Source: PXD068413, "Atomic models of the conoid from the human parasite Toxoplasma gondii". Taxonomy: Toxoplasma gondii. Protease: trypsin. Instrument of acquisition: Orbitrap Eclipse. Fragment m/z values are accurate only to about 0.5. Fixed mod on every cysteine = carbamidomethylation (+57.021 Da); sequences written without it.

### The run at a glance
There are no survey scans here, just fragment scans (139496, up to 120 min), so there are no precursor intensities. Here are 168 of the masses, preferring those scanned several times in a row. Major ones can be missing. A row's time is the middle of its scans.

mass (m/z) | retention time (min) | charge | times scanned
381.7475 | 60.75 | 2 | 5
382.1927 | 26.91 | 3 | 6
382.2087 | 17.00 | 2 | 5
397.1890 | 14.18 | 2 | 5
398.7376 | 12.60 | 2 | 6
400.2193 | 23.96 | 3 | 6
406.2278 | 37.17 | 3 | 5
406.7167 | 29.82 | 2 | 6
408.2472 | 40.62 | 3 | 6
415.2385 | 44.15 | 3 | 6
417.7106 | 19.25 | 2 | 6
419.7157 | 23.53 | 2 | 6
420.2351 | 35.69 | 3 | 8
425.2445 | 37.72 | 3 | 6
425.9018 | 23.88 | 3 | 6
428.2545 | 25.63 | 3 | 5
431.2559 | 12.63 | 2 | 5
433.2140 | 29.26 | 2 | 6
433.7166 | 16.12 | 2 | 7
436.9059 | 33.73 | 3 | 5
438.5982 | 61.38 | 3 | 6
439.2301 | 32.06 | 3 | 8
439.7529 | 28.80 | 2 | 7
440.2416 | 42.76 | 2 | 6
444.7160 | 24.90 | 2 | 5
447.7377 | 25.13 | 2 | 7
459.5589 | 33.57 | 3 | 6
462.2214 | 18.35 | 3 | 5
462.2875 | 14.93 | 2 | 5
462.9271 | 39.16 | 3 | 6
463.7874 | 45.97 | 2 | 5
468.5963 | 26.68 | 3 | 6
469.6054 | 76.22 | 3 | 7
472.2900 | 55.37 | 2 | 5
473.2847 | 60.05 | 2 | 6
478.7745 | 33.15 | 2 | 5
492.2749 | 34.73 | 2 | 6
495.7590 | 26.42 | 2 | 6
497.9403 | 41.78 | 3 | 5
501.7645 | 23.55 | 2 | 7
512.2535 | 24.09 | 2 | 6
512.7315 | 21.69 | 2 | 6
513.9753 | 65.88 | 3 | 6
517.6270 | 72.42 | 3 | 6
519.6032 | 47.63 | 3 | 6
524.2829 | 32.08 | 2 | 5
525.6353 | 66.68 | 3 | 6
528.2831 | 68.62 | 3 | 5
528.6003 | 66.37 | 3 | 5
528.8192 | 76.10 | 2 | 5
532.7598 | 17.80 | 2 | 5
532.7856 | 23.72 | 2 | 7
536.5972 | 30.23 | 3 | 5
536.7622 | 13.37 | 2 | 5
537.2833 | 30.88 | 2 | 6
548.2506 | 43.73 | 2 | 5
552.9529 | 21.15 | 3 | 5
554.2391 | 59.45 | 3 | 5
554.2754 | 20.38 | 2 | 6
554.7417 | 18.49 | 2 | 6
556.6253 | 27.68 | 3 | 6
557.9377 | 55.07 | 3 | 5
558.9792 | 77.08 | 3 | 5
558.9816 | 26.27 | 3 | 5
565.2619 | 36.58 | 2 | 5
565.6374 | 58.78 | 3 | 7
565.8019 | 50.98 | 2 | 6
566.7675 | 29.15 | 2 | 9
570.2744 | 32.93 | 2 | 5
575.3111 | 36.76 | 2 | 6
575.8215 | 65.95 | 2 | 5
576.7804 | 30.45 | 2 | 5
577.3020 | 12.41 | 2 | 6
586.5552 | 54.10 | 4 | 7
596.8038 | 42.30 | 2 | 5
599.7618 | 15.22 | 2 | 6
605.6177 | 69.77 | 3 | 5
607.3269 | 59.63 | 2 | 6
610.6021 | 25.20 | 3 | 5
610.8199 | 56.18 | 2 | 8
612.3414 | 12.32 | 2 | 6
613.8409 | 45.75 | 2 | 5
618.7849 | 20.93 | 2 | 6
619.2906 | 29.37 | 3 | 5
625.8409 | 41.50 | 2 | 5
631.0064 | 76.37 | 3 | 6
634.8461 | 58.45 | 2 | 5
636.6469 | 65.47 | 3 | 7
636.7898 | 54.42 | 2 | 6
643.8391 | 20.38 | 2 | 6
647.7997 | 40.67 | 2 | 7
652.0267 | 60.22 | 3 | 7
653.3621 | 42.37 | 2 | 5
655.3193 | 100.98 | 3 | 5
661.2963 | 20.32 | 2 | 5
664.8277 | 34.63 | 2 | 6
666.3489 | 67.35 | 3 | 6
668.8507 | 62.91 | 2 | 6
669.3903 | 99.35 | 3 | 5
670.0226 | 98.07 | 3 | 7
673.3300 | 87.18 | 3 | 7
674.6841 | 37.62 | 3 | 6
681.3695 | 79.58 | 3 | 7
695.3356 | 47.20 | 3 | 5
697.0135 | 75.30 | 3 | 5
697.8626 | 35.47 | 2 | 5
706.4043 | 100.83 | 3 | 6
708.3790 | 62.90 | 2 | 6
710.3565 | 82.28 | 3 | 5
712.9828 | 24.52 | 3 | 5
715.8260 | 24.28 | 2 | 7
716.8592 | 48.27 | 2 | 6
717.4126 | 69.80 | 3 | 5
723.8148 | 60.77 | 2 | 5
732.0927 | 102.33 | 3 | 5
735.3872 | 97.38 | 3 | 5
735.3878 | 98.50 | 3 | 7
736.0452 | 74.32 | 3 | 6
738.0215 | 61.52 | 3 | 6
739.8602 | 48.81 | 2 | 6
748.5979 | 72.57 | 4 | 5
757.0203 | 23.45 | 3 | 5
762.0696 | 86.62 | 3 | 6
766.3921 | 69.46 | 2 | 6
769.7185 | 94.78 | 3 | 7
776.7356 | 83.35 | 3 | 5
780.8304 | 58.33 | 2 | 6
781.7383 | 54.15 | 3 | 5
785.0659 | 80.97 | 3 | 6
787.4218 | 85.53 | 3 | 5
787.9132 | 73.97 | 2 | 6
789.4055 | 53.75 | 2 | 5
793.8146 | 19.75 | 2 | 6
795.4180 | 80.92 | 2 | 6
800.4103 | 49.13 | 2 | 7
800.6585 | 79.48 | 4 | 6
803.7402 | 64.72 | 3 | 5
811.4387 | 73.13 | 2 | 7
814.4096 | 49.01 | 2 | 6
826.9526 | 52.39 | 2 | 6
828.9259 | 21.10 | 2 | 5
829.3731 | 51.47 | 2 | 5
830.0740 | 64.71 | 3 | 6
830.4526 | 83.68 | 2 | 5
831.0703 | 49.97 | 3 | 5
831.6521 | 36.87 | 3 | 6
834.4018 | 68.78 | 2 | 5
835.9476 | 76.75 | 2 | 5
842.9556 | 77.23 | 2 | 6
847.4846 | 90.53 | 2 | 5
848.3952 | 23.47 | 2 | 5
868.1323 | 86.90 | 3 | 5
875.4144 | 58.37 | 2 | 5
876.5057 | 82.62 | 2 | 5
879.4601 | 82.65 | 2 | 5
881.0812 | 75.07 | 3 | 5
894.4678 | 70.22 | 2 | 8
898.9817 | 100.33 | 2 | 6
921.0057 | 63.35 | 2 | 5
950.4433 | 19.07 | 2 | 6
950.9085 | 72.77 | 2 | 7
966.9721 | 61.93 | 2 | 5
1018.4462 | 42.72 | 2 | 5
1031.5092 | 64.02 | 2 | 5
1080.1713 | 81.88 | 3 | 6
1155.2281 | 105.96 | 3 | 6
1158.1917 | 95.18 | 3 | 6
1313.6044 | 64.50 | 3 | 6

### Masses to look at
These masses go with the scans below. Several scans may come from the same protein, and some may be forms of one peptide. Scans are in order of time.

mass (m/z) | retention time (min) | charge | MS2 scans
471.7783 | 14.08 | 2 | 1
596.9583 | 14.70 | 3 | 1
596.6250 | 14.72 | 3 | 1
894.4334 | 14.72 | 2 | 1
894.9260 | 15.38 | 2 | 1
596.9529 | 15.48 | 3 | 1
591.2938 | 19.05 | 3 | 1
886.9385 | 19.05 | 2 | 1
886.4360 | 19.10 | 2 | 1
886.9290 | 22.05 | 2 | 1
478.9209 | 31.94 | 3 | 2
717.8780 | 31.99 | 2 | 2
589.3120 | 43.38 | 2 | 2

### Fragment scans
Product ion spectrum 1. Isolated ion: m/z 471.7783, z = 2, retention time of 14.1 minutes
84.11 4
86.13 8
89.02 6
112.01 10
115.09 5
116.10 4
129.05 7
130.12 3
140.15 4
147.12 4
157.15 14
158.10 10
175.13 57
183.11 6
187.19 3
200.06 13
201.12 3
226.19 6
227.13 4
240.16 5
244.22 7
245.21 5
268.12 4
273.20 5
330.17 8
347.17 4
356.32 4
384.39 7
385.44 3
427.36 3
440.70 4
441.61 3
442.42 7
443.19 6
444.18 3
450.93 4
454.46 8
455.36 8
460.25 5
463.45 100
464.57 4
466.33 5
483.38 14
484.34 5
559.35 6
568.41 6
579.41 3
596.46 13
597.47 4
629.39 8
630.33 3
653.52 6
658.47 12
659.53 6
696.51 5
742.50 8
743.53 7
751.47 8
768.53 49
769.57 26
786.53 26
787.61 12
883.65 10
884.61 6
Call: RQVVLGDR
Certainty: 0.99
Protein: Rhoptry metalloprotease toxolysin TLN1 (TLN1, S8G9G0)
What each peak is: immonium L/I 86.13 | y_1-H2O+ 157.15 | y_1+ 175.13 | b_2-NH3+ 268.12 | y_2-NH3+ 273.20 | y_3-NH3+ 330.17 | y_3+ 347.17 | a_3+ 356.32 | b_3+ 384.39 | a_4+ 455.36 | y_4+ 460.25 | b_4-NH3+ 466.33 | b_4+ 483.38 | b_4+ isotope 484.34 | y_5+ 559.35 | b_5-NH3+ 579.41 | b_5+ 596.46 | b_5+ isotope 597.47 | b_6+ 653.52 | y_6+ 658.47 | y_6+ isotope 659.53 | b_7-NH3+ 751.47 | b_7+ 768.53 | b_7+ isotope 769.57 | y_7+ 786.53 | y_7+ isotope 787.61

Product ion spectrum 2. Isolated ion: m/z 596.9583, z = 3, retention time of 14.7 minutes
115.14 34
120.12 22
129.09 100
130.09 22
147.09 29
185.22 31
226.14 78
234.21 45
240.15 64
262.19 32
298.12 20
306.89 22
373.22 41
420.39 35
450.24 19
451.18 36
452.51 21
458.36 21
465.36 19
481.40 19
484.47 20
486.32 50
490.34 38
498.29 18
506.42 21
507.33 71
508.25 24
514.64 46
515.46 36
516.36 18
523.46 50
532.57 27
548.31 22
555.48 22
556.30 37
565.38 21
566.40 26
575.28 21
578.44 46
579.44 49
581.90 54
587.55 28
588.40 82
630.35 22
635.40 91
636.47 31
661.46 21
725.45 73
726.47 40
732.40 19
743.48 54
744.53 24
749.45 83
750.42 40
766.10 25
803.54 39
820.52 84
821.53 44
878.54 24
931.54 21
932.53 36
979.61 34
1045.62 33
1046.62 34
Call: EKPQM[+15.9949]LPQANGASGESK via the M+1 peak
Certainty: 0.98
Protein: Rhoptry metalloprotease toxolysin TLN1 (TLN1, S8G9G0)
What each peak is: y_1+ 147.09 | y_2+ 234.21 | y_4+ 420.39 | b_4-H2O+ 465.36 | y_5+ 507.33 | y_5+ isotope 508.25 | y_11++ 523.46 | y_6+ 578.44 | b_5+ 630.35 | y_7+ 635.40 | y_7+ isotope 636.47 | b_6-H2O+ 725.45 | b_6-H2O+ isotope 726.47 | y_8-NH3+ 732.40 | b_6+ 743.48 | b_6+ isotope 744.53 | y_8+ 749.45 | y_8+ isotope 750.42 | y_15++ 766.10 | y_9+ 820.52 | y_10-NH3+ 931.54 | y_11+ 1045.62

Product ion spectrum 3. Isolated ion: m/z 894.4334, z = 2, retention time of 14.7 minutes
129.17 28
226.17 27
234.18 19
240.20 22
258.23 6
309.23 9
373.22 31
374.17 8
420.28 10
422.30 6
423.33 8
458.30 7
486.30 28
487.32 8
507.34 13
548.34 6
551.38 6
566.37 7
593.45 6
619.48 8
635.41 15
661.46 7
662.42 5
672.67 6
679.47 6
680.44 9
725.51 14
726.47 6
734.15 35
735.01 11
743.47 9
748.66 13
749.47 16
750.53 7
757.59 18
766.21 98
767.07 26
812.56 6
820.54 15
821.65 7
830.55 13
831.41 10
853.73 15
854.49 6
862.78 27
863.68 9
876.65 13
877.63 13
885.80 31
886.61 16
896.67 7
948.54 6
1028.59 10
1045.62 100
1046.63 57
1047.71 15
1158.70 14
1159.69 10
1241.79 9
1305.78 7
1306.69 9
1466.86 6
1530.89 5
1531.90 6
Call: EKPQM[+15.9949]LPQANGASGESK
Certainty: 0.99
Protein: Rhoptry metalloprotease toxolysin TLN1 (TLN1, S8G9G0)
What each peak is: y_1-H2O+ 129.17 | y_2+ 234.18 | b_2-H2O+ 240.20 | b_2+ 258.23 | y_4+ 420.28 | y_5+ 507.34 | y_7+ 635.41 | b_6-H2O+ 725.51 | b_6+ 743.47 | y_8+ 749.47 | y_8+ isotope 750.53 | y_15++ 766.21 | a_7+ 812.56 | y_9+ 820.54 | y_9+ isotope 821.65 | precursor-H2O++ 885.80 | y_10+ 948.54 | y_11-NH3+ 1028.59 | y_11+ 1045.62 | y_11+ isotope 1046.63 | y_12+ 1158.70 | y_12+ isotope 1159.69 | y_13+ 1305.78 | y_15+ 1530.89 | y_15+ isotope 1531.90

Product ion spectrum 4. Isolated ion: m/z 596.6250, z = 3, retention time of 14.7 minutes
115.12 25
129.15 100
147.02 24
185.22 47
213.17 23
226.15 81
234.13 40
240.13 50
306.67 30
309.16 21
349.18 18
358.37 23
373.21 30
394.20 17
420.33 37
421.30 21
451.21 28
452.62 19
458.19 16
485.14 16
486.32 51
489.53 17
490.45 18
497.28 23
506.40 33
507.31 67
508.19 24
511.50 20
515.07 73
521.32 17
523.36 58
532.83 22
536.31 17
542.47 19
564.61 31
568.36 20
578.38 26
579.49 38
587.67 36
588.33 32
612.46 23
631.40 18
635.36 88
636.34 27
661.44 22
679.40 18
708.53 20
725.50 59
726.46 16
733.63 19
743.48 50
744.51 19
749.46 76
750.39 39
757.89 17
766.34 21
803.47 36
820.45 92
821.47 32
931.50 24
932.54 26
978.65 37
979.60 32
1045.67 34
Same neutral mass as scan 3, in a different charge state and at about the same time. The peaks in common include that scan's y_2+, y_4+, y_5+, y_7+, y_8+, y_9+, y_11+ and y_15++.
Call: EKPQM[+15.9949]LPQANGASGESK
Certainty: 0.99
Protein: Rhoptry metalloprotease toxolysin TLN1 (TLN1, S8G9G0)
What each peak is: y_1-H2O+ 129.15 | y_2+ 234.13 | y_4+ 420.33 | b_8++ 485.14 | y_5+ 507.31 | y_5+ isotope 508.19 | b_9-H2O++ 511.50 | y_11++ 523.36 | b_10-H2O++ 568.36 | y_6+ 578.38 | b_5-H2O+ 612.46 | y_7+ 635.36 | y_7+ isotope 636.34 | y_14-H2O++ 708.53 | b_6+ 743.48 | b_6+ isotope 744.51 | y_8+ 749.46 | y_8+ isotope 750.39 | y_15++ 766.34 | y_9+ 820.45 | y_10-NH3+ 931.50 | y_11+ 1045.67

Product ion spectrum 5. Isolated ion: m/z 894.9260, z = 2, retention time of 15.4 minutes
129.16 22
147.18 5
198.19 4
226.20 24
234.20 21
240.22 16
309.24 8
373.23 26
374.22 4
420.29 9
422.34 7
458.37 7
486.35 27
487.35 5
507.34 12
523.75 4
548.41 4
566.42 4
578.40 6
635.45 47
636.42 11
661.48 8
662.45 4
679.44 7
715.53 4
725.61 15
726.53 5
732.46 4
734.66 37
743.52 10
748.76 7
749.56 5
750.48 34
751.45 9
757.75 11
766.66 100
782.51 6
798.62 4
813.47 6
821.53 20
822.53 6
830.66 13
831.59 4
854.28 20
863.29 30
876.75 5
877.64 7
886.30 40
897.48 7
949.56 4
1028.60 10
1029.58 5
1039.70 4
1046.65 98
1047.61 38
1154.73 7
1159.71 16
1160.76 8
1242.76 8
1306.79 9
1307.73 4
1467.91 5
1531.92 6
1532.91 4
Against scan 4, this peptide measures about 0.98 Da heavier. Recurring here: scan 4's b_6+, y_2+, y_4+, y_5+, y_6+, y_7+ and y_15++.
Call: EKPQM[+15.9949]LPQAN[+0.9840]GASGESK
Certainty: 0.98
Protein: Rhoptry metalloprotease toxolysin TLN1 (TLN1, S8G9G0)
What each peak is: y_1-H2O+ 129.16 | y_1+ 147.18 | y_2+ 234.20 | b_2-H2O+ 240.22 | y_4+ 420.29 | y_5+ 507.34 | y_6+ 578.40 | y_7+ 635.45 | y_7+ isotope 636.42 | a_6+ 715.53 | b_6-H2O+ 725.61 | y_8-H2O+ 732.46 | b_6+ 743.52 | y_8+ 750.48 | y_8+ isotope 751.45 | y_15-H2O++ 757.75 | y_15++ 766.66 | y_9+ 821.53 | y_16++ 830.66 | precursor-H2O++ 886.30 | y_10+ 949.56 | y_11-H2O+ 1028.60 | b_9+ 1039.70 | y_11+ 1046.65 | y_11+ isotope 1047.61 | b_10+ 1154.73 | y_12+ 1159.71 | y_12+ isotope 1160.76 | y_13+ 1306.79 | y_13+ isotope 1307.73 | y_15+ 1531.92 | y_15+ isotope 1532.91

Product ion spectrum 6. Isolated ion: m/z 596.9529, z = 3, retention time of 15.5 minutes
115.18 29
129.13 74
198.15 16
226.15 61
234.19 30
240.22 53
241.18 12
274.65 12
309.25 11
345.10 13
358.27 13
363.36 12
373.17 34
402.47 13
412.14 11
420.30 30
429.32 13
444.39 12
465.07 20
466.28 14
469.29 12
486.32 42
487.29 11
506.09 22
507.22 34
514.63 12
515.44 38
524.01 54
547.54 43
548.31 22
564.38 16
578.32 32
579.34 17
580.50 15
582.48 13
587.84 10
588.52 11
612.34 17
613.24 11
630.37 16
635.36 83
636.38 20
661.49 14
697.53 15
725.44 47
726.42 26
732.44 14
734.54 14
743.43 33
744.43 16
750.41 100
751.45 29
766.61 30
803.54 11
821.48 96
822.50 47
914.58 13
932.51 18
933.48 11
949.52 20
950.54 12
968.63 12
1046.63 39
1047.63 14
The same neutral mass as scan 5, in a different charge state and at about the same time. Shared peaks include that scan's y_5+, y_6+, y_7+, y_8+, y_9+, y_10+, y_11+ and y_15++.
Call: EKPQM[+15.9949]LPQAN[+0.9840]GASGESK
Certainty: 0.98
Protein: Rhoptry metalloprotease toxolysin TLN1 (TLN1, S8G9G0)
What each peak is: y_1-H2O+ 129.13 | y_2+ 234.19 | b_2-H2O+ 240.22 | y_3+ or b_6-H2O++ 363.36 | y_4+ 420.30 | y_5+ 507.22 | y_11++ 524.01 | y_6+ 578.32 | b_5-H2O+ 612.34 | b_5+ 630.37 | y_7+ 635.36 | y_7+ isotope 636.38 | b_6-H2O+ 725.44 | b_6+ 743.43 | b_6+ isotope 744.43 | y_8+ 750.41 | y_8+ isotope 751.45 | y_15++ 766.61 | y_9+ 821.48 | y_9+ isotope 822.50 | y_10+ 949.52 | b_8+ 968.63 | y_11+ 1046.63 | y_11+ isotope 1047.63

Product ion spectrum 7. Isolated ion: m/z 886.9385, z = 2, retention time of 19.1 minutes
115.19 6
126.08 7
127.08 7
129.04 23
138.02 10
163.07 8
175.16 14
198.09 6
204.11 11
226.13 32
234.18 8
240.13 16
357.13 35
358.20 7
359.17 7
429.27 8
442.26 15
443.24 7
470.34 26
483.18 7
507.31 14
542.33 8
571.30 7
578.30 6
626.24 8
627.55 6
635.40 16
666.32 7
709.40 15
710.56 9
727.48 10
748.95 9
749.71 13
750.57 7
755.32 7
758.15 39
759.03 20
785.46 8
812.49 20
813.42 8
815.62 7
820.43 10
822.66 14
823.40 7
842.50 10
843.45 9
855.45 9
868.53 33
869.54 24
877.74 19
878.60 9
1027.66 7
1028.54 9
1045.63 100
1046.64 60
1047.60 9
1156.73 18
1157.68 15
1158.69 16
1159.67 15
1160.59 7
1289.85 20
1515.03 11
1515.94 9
Call: EKPQMLPQANGASGESK via the M+1 peak
Certainty: 0.99
Protein: Rhoptry metalloprotease toxolysin TLN1 (TLN1, S8G9G0)
What each peak is: y_2+ 234.18 | b_2-H2O+ 240.13 | y_5+ 507.31 | y_6+ 578.30 | y_7+ 635.40 | b_6-H2O+ or y_14++ 709.40 | b_6+ 727.48 | y_15-H2O++ 748.95 | y_15++ 758.15 | y_9+ 820.43 | precursor-H2O++ 877.74 | y_11-H2O+ 1027.66 | y_11-NH3+ 1028.54 | y_11+ 1045.63 | y_11+ isotope 1046.64 | y_12+ 1158.69 | y_12+ isotope 1159.67 | y_13+ 1289.85 | y_15+ 1515.03 | y_15+ isotope 1515.94

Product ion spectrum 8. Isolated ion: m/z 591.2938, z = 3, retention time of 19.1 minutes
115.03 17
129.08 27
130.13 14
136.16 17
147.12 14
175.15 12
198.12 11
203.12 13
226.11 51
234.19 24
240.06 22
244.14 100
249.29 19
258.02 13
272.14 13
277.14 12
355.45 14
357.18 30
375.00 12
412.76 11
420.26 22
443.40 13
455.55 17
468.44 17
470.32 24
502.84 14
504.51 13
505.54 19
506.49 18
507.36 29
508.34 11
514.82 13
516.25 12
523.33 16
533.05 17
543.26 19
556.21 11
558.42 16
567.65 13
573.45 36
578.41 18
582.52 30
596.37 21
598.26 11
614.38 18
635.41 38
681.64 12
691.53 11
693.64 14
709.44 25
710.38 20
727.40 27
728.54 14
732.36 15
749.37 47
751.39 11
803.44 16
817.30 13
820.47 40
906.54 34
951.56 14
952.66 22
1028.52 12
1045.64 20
Relative to scan 3, the neutral mass is about 15.99 Da lighter. Shared peaks include that scan's y_2+, y_4+, y_5+, y_7+, y_8+, y_9+ and y_11+. Moved by the same mass: that scan's b_6+ to 727.40.
Call: EKPQMLPQANGASGESK
Certainty: 0.99
Protein: Rhoptry metalloprotease toxolysin TLN1 (TLN1, S8G9G0)
What each peak is: y_1+ 147.12 | y_2+ 234.19 | b_7++ 412.76 | y_4+ 420.26 | y_5+ 507.36 | y_5+ isotope 508.34 | y_11++ 523.33 | y_6+ 578.41 | b_5-H2O+ 596.37 | b_5+ 614.38 | y_7+ 635.41 | y_14++ or b_6-H2O+ 709.44 | b_6+ 727.40 | b_6+ isotope 728.54 | y_8-NH3+ 732.36 | y_8+ 749.37 | y_9-NH3+ 803.44 | y_9+ 820.47 | b_8+ 952.66 | y_11-NH3+ 1028.52 | y_11+ 1045.64

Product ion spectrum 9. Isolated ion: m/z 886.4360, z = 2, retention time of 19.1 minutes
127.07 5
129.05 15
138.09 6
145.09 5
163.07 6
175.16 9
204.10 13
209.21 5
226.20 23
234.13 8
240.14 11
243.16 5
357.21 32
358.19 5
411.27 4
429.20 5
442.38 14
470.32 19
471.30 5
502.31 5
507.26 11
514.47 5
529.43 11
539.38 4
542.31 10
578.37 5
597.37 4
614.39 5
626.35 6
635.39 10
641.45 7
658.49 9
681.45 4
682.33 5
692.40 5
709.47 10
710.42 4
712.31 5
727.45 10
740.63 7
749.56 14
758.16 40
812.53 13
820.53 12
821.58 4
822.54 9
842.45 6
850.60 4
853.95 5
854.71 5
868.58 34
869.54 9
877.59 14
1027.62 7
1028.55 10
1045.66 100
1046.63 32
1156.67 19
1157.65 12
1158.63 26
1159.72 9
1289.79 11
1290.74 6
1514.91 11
Same neutral mass as scan 8, in a different charge state and at about the same time. The peaks in common include that scan's b_6+, y_2+, y_5+, y_6+, y_7+, y_8+, y_9+ and y_11+.
Call: EKPQMLPQANGASGESK
Certainty: 0.99
Protein: Rhoptry metalloprotease toxolysin TLN1 (TLN1, S8G9G0)
What each peak is: y_2+ 234.13 | b_2-H2O+ 240.14 | y_5+ 507.26 | y_11-H2O++ 514.47 | y_6+ 578.37 | b_5-NH3+ 597.37 | b_5+ 614.39 | y_7+ 635.39 | b_6-H2O+ or y_14++ 709.47 | b_6+ 727.45 | y_8+ 749.56 | y_15++ 758.16 | y_9+ 820.53 | y_9+ isotope 821.58 | precursor-H2O++ 877.59 | y_11-H2O+ 1027.62 | y_11-NH3+ 1028.55 | y_11+ 1045.66 | y_11+ isotope 1046.63 | y_12+ 1158.63 | y_12+ isotope 1159.72 | y_13+ 1289.79 | y_13+ isotope 1290.74 | y_15+ 1514.91

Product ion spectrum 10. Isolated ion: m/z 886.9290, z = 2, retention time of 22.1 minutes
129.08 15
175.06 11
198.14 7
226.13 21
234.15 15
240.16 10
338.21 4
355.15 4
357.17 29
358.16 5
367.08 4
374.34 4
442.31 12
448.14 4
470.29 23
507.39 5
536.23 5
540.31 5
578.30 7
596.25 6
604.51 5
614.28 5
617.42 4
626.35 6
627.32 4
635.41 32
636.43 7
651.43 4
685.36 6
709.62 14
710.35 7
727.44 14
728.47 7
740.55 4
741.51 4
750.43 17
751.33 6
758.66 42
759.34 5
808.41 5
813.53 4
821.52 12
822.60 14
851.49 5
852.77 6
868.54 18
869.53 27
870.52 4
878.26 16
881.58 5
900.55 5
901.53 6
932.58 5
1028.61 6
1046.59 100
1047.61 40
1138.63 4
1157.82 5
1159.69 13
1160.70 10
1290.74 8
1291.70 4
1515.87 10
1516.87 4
Relative to scan 8, this peptide measures about 0.98 Da heavier. The peaks in common include that scan's b_5+, b_6+, y_2+, y_5+, y_6+ and y_7+.
Call: EKPQMLPQAN[+0.9840]GASGESK
Certainty: 0.99
Protein: Rhoptry metalloprotease toxolysin TLN1 (TLN1, S8G9G0)
What each peak is: y_1-H2O+ 129.08 | y_2+ 234.15 | b_2-H2O+ 240.16 | b_3-NH3+ 338.21 | b_3+ 355.15 | y_5+ 507.39 | y_6+ 578.30 | b_5-H2O+ 596.25 | b_5+ 614.28 | y_7-H2O+ 617.42 | y_7+ 635.41 | y_7+ isotope 636.43 | b_6-H2O+ 709.62 | b_6+ 727.44 | b_6+ isotope 728.47 | y_8+ 750.43 | y_8+ isotope 751.33 | y_15++ 758.66 | y_16-H2O++ 813.53 | y_9+ 821.52 | y_16++ 822.60 | precursor-H2O++ 878.26 | y_10-NH3+ 932.58 | y_11-H2O+ 1028.61 | y_11+ 1046.59 | y_11+ isotope 1047.61 | b_10+ 1138.63 | y_12+ 1159.69 | y_12+ isotope 1160.70 | y_13+ 1290.74 | y_13+ isotope 1291.70 | y_15+ 1515.87 | y_15+ isotope 1516.87

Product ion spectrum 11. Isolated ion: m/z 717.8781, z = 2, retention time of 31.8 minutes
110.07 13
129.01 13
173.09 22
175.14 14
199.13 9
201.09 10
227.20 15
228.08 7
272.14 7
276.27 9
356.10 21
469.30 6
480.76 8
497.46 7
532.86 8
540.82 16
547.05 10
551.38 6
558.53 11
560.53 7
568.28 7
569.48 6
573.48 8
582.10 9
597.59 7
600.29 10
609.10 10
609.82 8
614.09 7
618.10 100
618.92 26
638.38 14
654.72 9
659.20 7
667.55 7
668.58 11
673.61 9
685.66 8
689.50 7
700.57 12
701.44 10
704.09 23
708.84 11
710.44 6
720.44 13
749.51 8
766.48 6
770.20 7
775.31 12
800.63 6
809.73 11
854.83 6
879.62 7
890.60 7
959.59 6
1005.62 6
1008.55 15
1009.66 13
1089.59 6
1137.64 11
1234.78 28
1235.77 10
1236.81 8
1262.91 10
Call: VTPEEIQSFKEK
Certainty: 0.99
Protein: Rhoptry metalloprotease toxolysin TLN1 (TLN1, S8G9G0)
What each peak is: y_1-H2O+ 129.01 | a_2+ 173.09 | b_2+ 201.09 | y_2+ 276.27 | y_4+ 551.38 | y_10++ 618.10 | y_5+ 638.38 | y_11++ 668.58 | precursor-H2O++ 708.84 | y_6-NH3+ 749.51 | y_6+ 766.48 | y_7+ 879.62 | y_8+ 1008.55 | y_9+ 1137.64 | y_10+ 1234.78 | y_10+ isotope 1235.77

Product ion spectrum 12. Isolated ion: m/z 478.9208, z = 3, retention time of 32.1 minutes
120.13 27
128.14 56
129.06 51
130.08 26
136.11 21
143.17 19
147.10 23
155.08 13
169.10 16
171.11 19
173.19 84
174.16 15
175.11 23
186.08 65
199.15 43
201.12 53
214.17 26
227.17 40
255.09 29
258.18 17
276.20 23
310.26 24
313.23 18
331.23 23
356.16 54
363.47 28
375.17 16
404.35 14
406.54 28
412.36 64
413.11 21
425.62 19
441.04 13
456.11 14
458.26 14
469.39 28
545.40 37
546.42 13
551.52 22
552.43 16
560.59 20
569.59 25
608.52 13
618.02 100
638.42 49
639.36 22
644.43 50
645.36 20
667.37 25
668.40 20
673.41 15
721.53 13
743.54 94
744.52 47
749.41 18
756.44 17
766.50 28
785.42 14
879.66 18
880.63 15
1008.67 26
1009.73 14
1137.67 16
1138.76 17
The same neutral mass as scan 11, at another charge and at about the same time. The peaks in common include that scan's y_2+, y_4+, y_5+, y_6+, y_7+, y_8+, y_9+ and y_10++.
Call: VTPEEIQSFKEK
Certainty: 0.99
Protein: Rhoptry metalloprotease toxolysin TLN1 (TLN1, S8G9G0)
What each peak is: immonium F 120.13 | y_1+ 147.10 | a_2+ 173.19 | b_2+ 201.12 | y_2-H2O+ 258.18 | y_2+ 276.20 | y_3+ 404.35 | y_10+++ 412.36 | y_4+ 551.52 | y_9++ 569.59 | y_10++ 618.02 | y_5+ 638.42 | y_5+ isotope 639.36 | y_6+ 766.50 | y_7+ 879.66 | y_8+ 1008.67 | y_8+ isotope 1009.73 | y_9+ 1137.67

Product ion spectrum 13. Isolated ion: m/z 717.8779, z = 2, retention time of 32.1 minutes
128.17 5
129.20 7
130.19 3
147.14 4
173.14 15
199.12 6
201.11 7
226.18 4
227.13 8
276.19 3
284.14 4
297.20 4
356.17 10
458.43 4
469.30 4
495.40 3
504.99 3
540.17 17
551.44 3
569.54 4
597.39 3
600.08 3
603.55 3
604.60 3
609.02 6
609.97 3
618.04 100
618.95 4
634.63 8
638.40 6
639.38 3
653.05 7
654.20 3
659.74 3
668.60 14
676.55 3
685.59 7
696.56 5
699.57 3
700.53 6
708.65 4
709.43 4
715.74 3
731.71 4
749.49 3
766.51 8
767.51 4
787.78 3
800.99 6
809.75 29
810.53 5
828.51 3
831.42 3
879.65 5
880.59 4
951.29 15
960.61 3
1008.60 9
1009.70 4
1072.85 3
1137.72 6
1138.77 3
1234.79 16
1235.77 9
Same precursor as scan 11 and at about the same time. Shared peaks include scan 11's y_5+, y_6+, y_7+, y_8+, y_9+, y_10+, y_10++ and y_11++.
Call: VTPEEIQSFKEK
Certainty: 0.99
Protein: Rhoptry metalloprotease toxolysin TLN1 (TLN1, S8G9G0)
What each peak is: y_1-H2O+ 129.20 | y_1+ 147.14 | a_2+ 173.14 | b_2+ 201.11 | y_2+ 276.19 | y_8++ 504.99 | y_4+ 551.44 | y_10++ 618.04 | y_5+ 638.40 | y_5+ isotope 639.38 | y_11++ 668.60 | y_6-NH3+ 749.49 | y_6+ 766.51 | y_6+ isotope 767.51 | y_7+ 879.65 | y_8+ 1008.60 | y_8+ isotope 1009.70 | y_9+ 1137.72 | y_9+ isotope 1138.77 | y_10+ 1234.79 | y_10+ isotope 1235.77

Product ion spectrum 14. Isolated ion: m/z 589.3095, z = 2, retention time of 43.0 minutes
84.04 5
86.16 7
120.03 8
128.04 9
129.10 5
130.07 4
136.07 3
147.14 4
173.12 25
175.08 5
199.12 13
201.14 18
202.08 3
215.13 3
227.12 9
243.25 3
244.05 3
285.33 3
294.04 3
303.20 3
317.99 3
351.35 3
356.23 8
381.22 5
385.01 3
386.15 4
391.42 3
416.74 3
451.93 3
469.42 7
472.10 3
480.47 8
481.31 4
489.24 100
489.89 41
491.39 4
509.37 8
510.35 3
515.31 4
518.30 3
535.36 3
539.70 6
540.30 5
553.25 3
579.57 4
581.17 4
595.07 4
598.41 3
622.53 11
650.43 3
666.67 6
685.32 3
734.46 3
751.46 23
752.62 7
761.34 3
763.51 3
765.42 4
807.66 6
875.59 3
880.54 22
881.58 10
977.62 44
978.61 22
Against scan 12, the neutral mass is about 257.14 Da lighter. Recurring here: that scan's b_2+ and y_1+. Moved by the same mass: scan 12's y_5+ to 381.22 (y_3+ here), y_6+ to 509.37 (y_4+ here), y_7+ to 622.53 (y_5+ here), y_8+ to 751.46 (y_6+ here), y_9+ to 880.54 (y_7+ here).
Call: VTPEEIQSFK
Certainty: 0.99
Protein: Rhoptry metalloprotease toxolysin TLN1 (TLN1, S8G9G0)
What each peak is: immonium L/I 86.16 | immonium F 120.03 | y_1+ 147.14 | a_2+ 173.12 | b_2+ 201.14 | y_3+ 381.22 | y_8++ 489.24 | y_4-H2O+ 491.39 | y_4+ 509.37 | y_4+ isotope 510.35 | y_5+ 622.53 | y_6-NH3+ 734.46 | y_6+ 751.46 | y_6+ isotope 752.62 | y_7+ 880.54 | y_7+ isotope 881.58 | y_8+ 977.62 | y_8+ isotope 978.61

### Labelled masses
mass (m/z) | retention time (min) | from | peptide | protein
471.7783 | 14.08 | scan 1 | RQVVLGDR | TLN1
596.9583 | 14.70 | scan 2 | EKPQM[+15.9949]LPQANGASGESK via the M+1 peak | TLN1
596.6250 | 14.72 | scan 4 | EKPQM[+15.9949]LPQANGASGESK | TLN1
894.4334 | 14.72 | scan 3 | EKPQM[+15.9949]LPQANGASGESK | TLN1
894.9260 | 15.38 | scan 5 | EKPQM[+15.9949]LPQAN[+0.9840]GASGESK | TLN1
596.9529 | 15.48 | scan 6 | EKPQM[+15.9949]LPQAN[+0.9840]GASGESK | TLN1
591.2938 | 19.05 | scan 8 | EKPQMLPQANGASGESK | TLN1
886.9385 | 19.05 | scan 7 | EKPQMLPQANGASGESK via the M+1 peak | TLN1
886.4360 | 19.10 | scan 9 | EKPQMLPQANGASGESK | TLN1
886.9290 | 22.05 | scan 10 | EKPQMLPQAN[+0.9840]GASGESK | TLN1
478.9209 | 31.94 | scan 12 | VTPEEIQSFKEK | TLN1
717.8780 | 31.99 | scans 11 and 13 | VTPEEIQSFKEK | TLN1
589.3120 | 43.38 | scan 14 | VTPEEIQSFK | TLN1

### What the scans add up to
- Scans 1, 2, 3, 4, 5, 6, 7, 8, 9, 10, 11, 12, 13 and 14: 4 peptides of Rhoptry metalloprotease toxolysin TLN1 (TLN1, S8G9G0). These scans cover residues 1556-1563, 1578-1589 and 1606-1622 of its 1645 residues.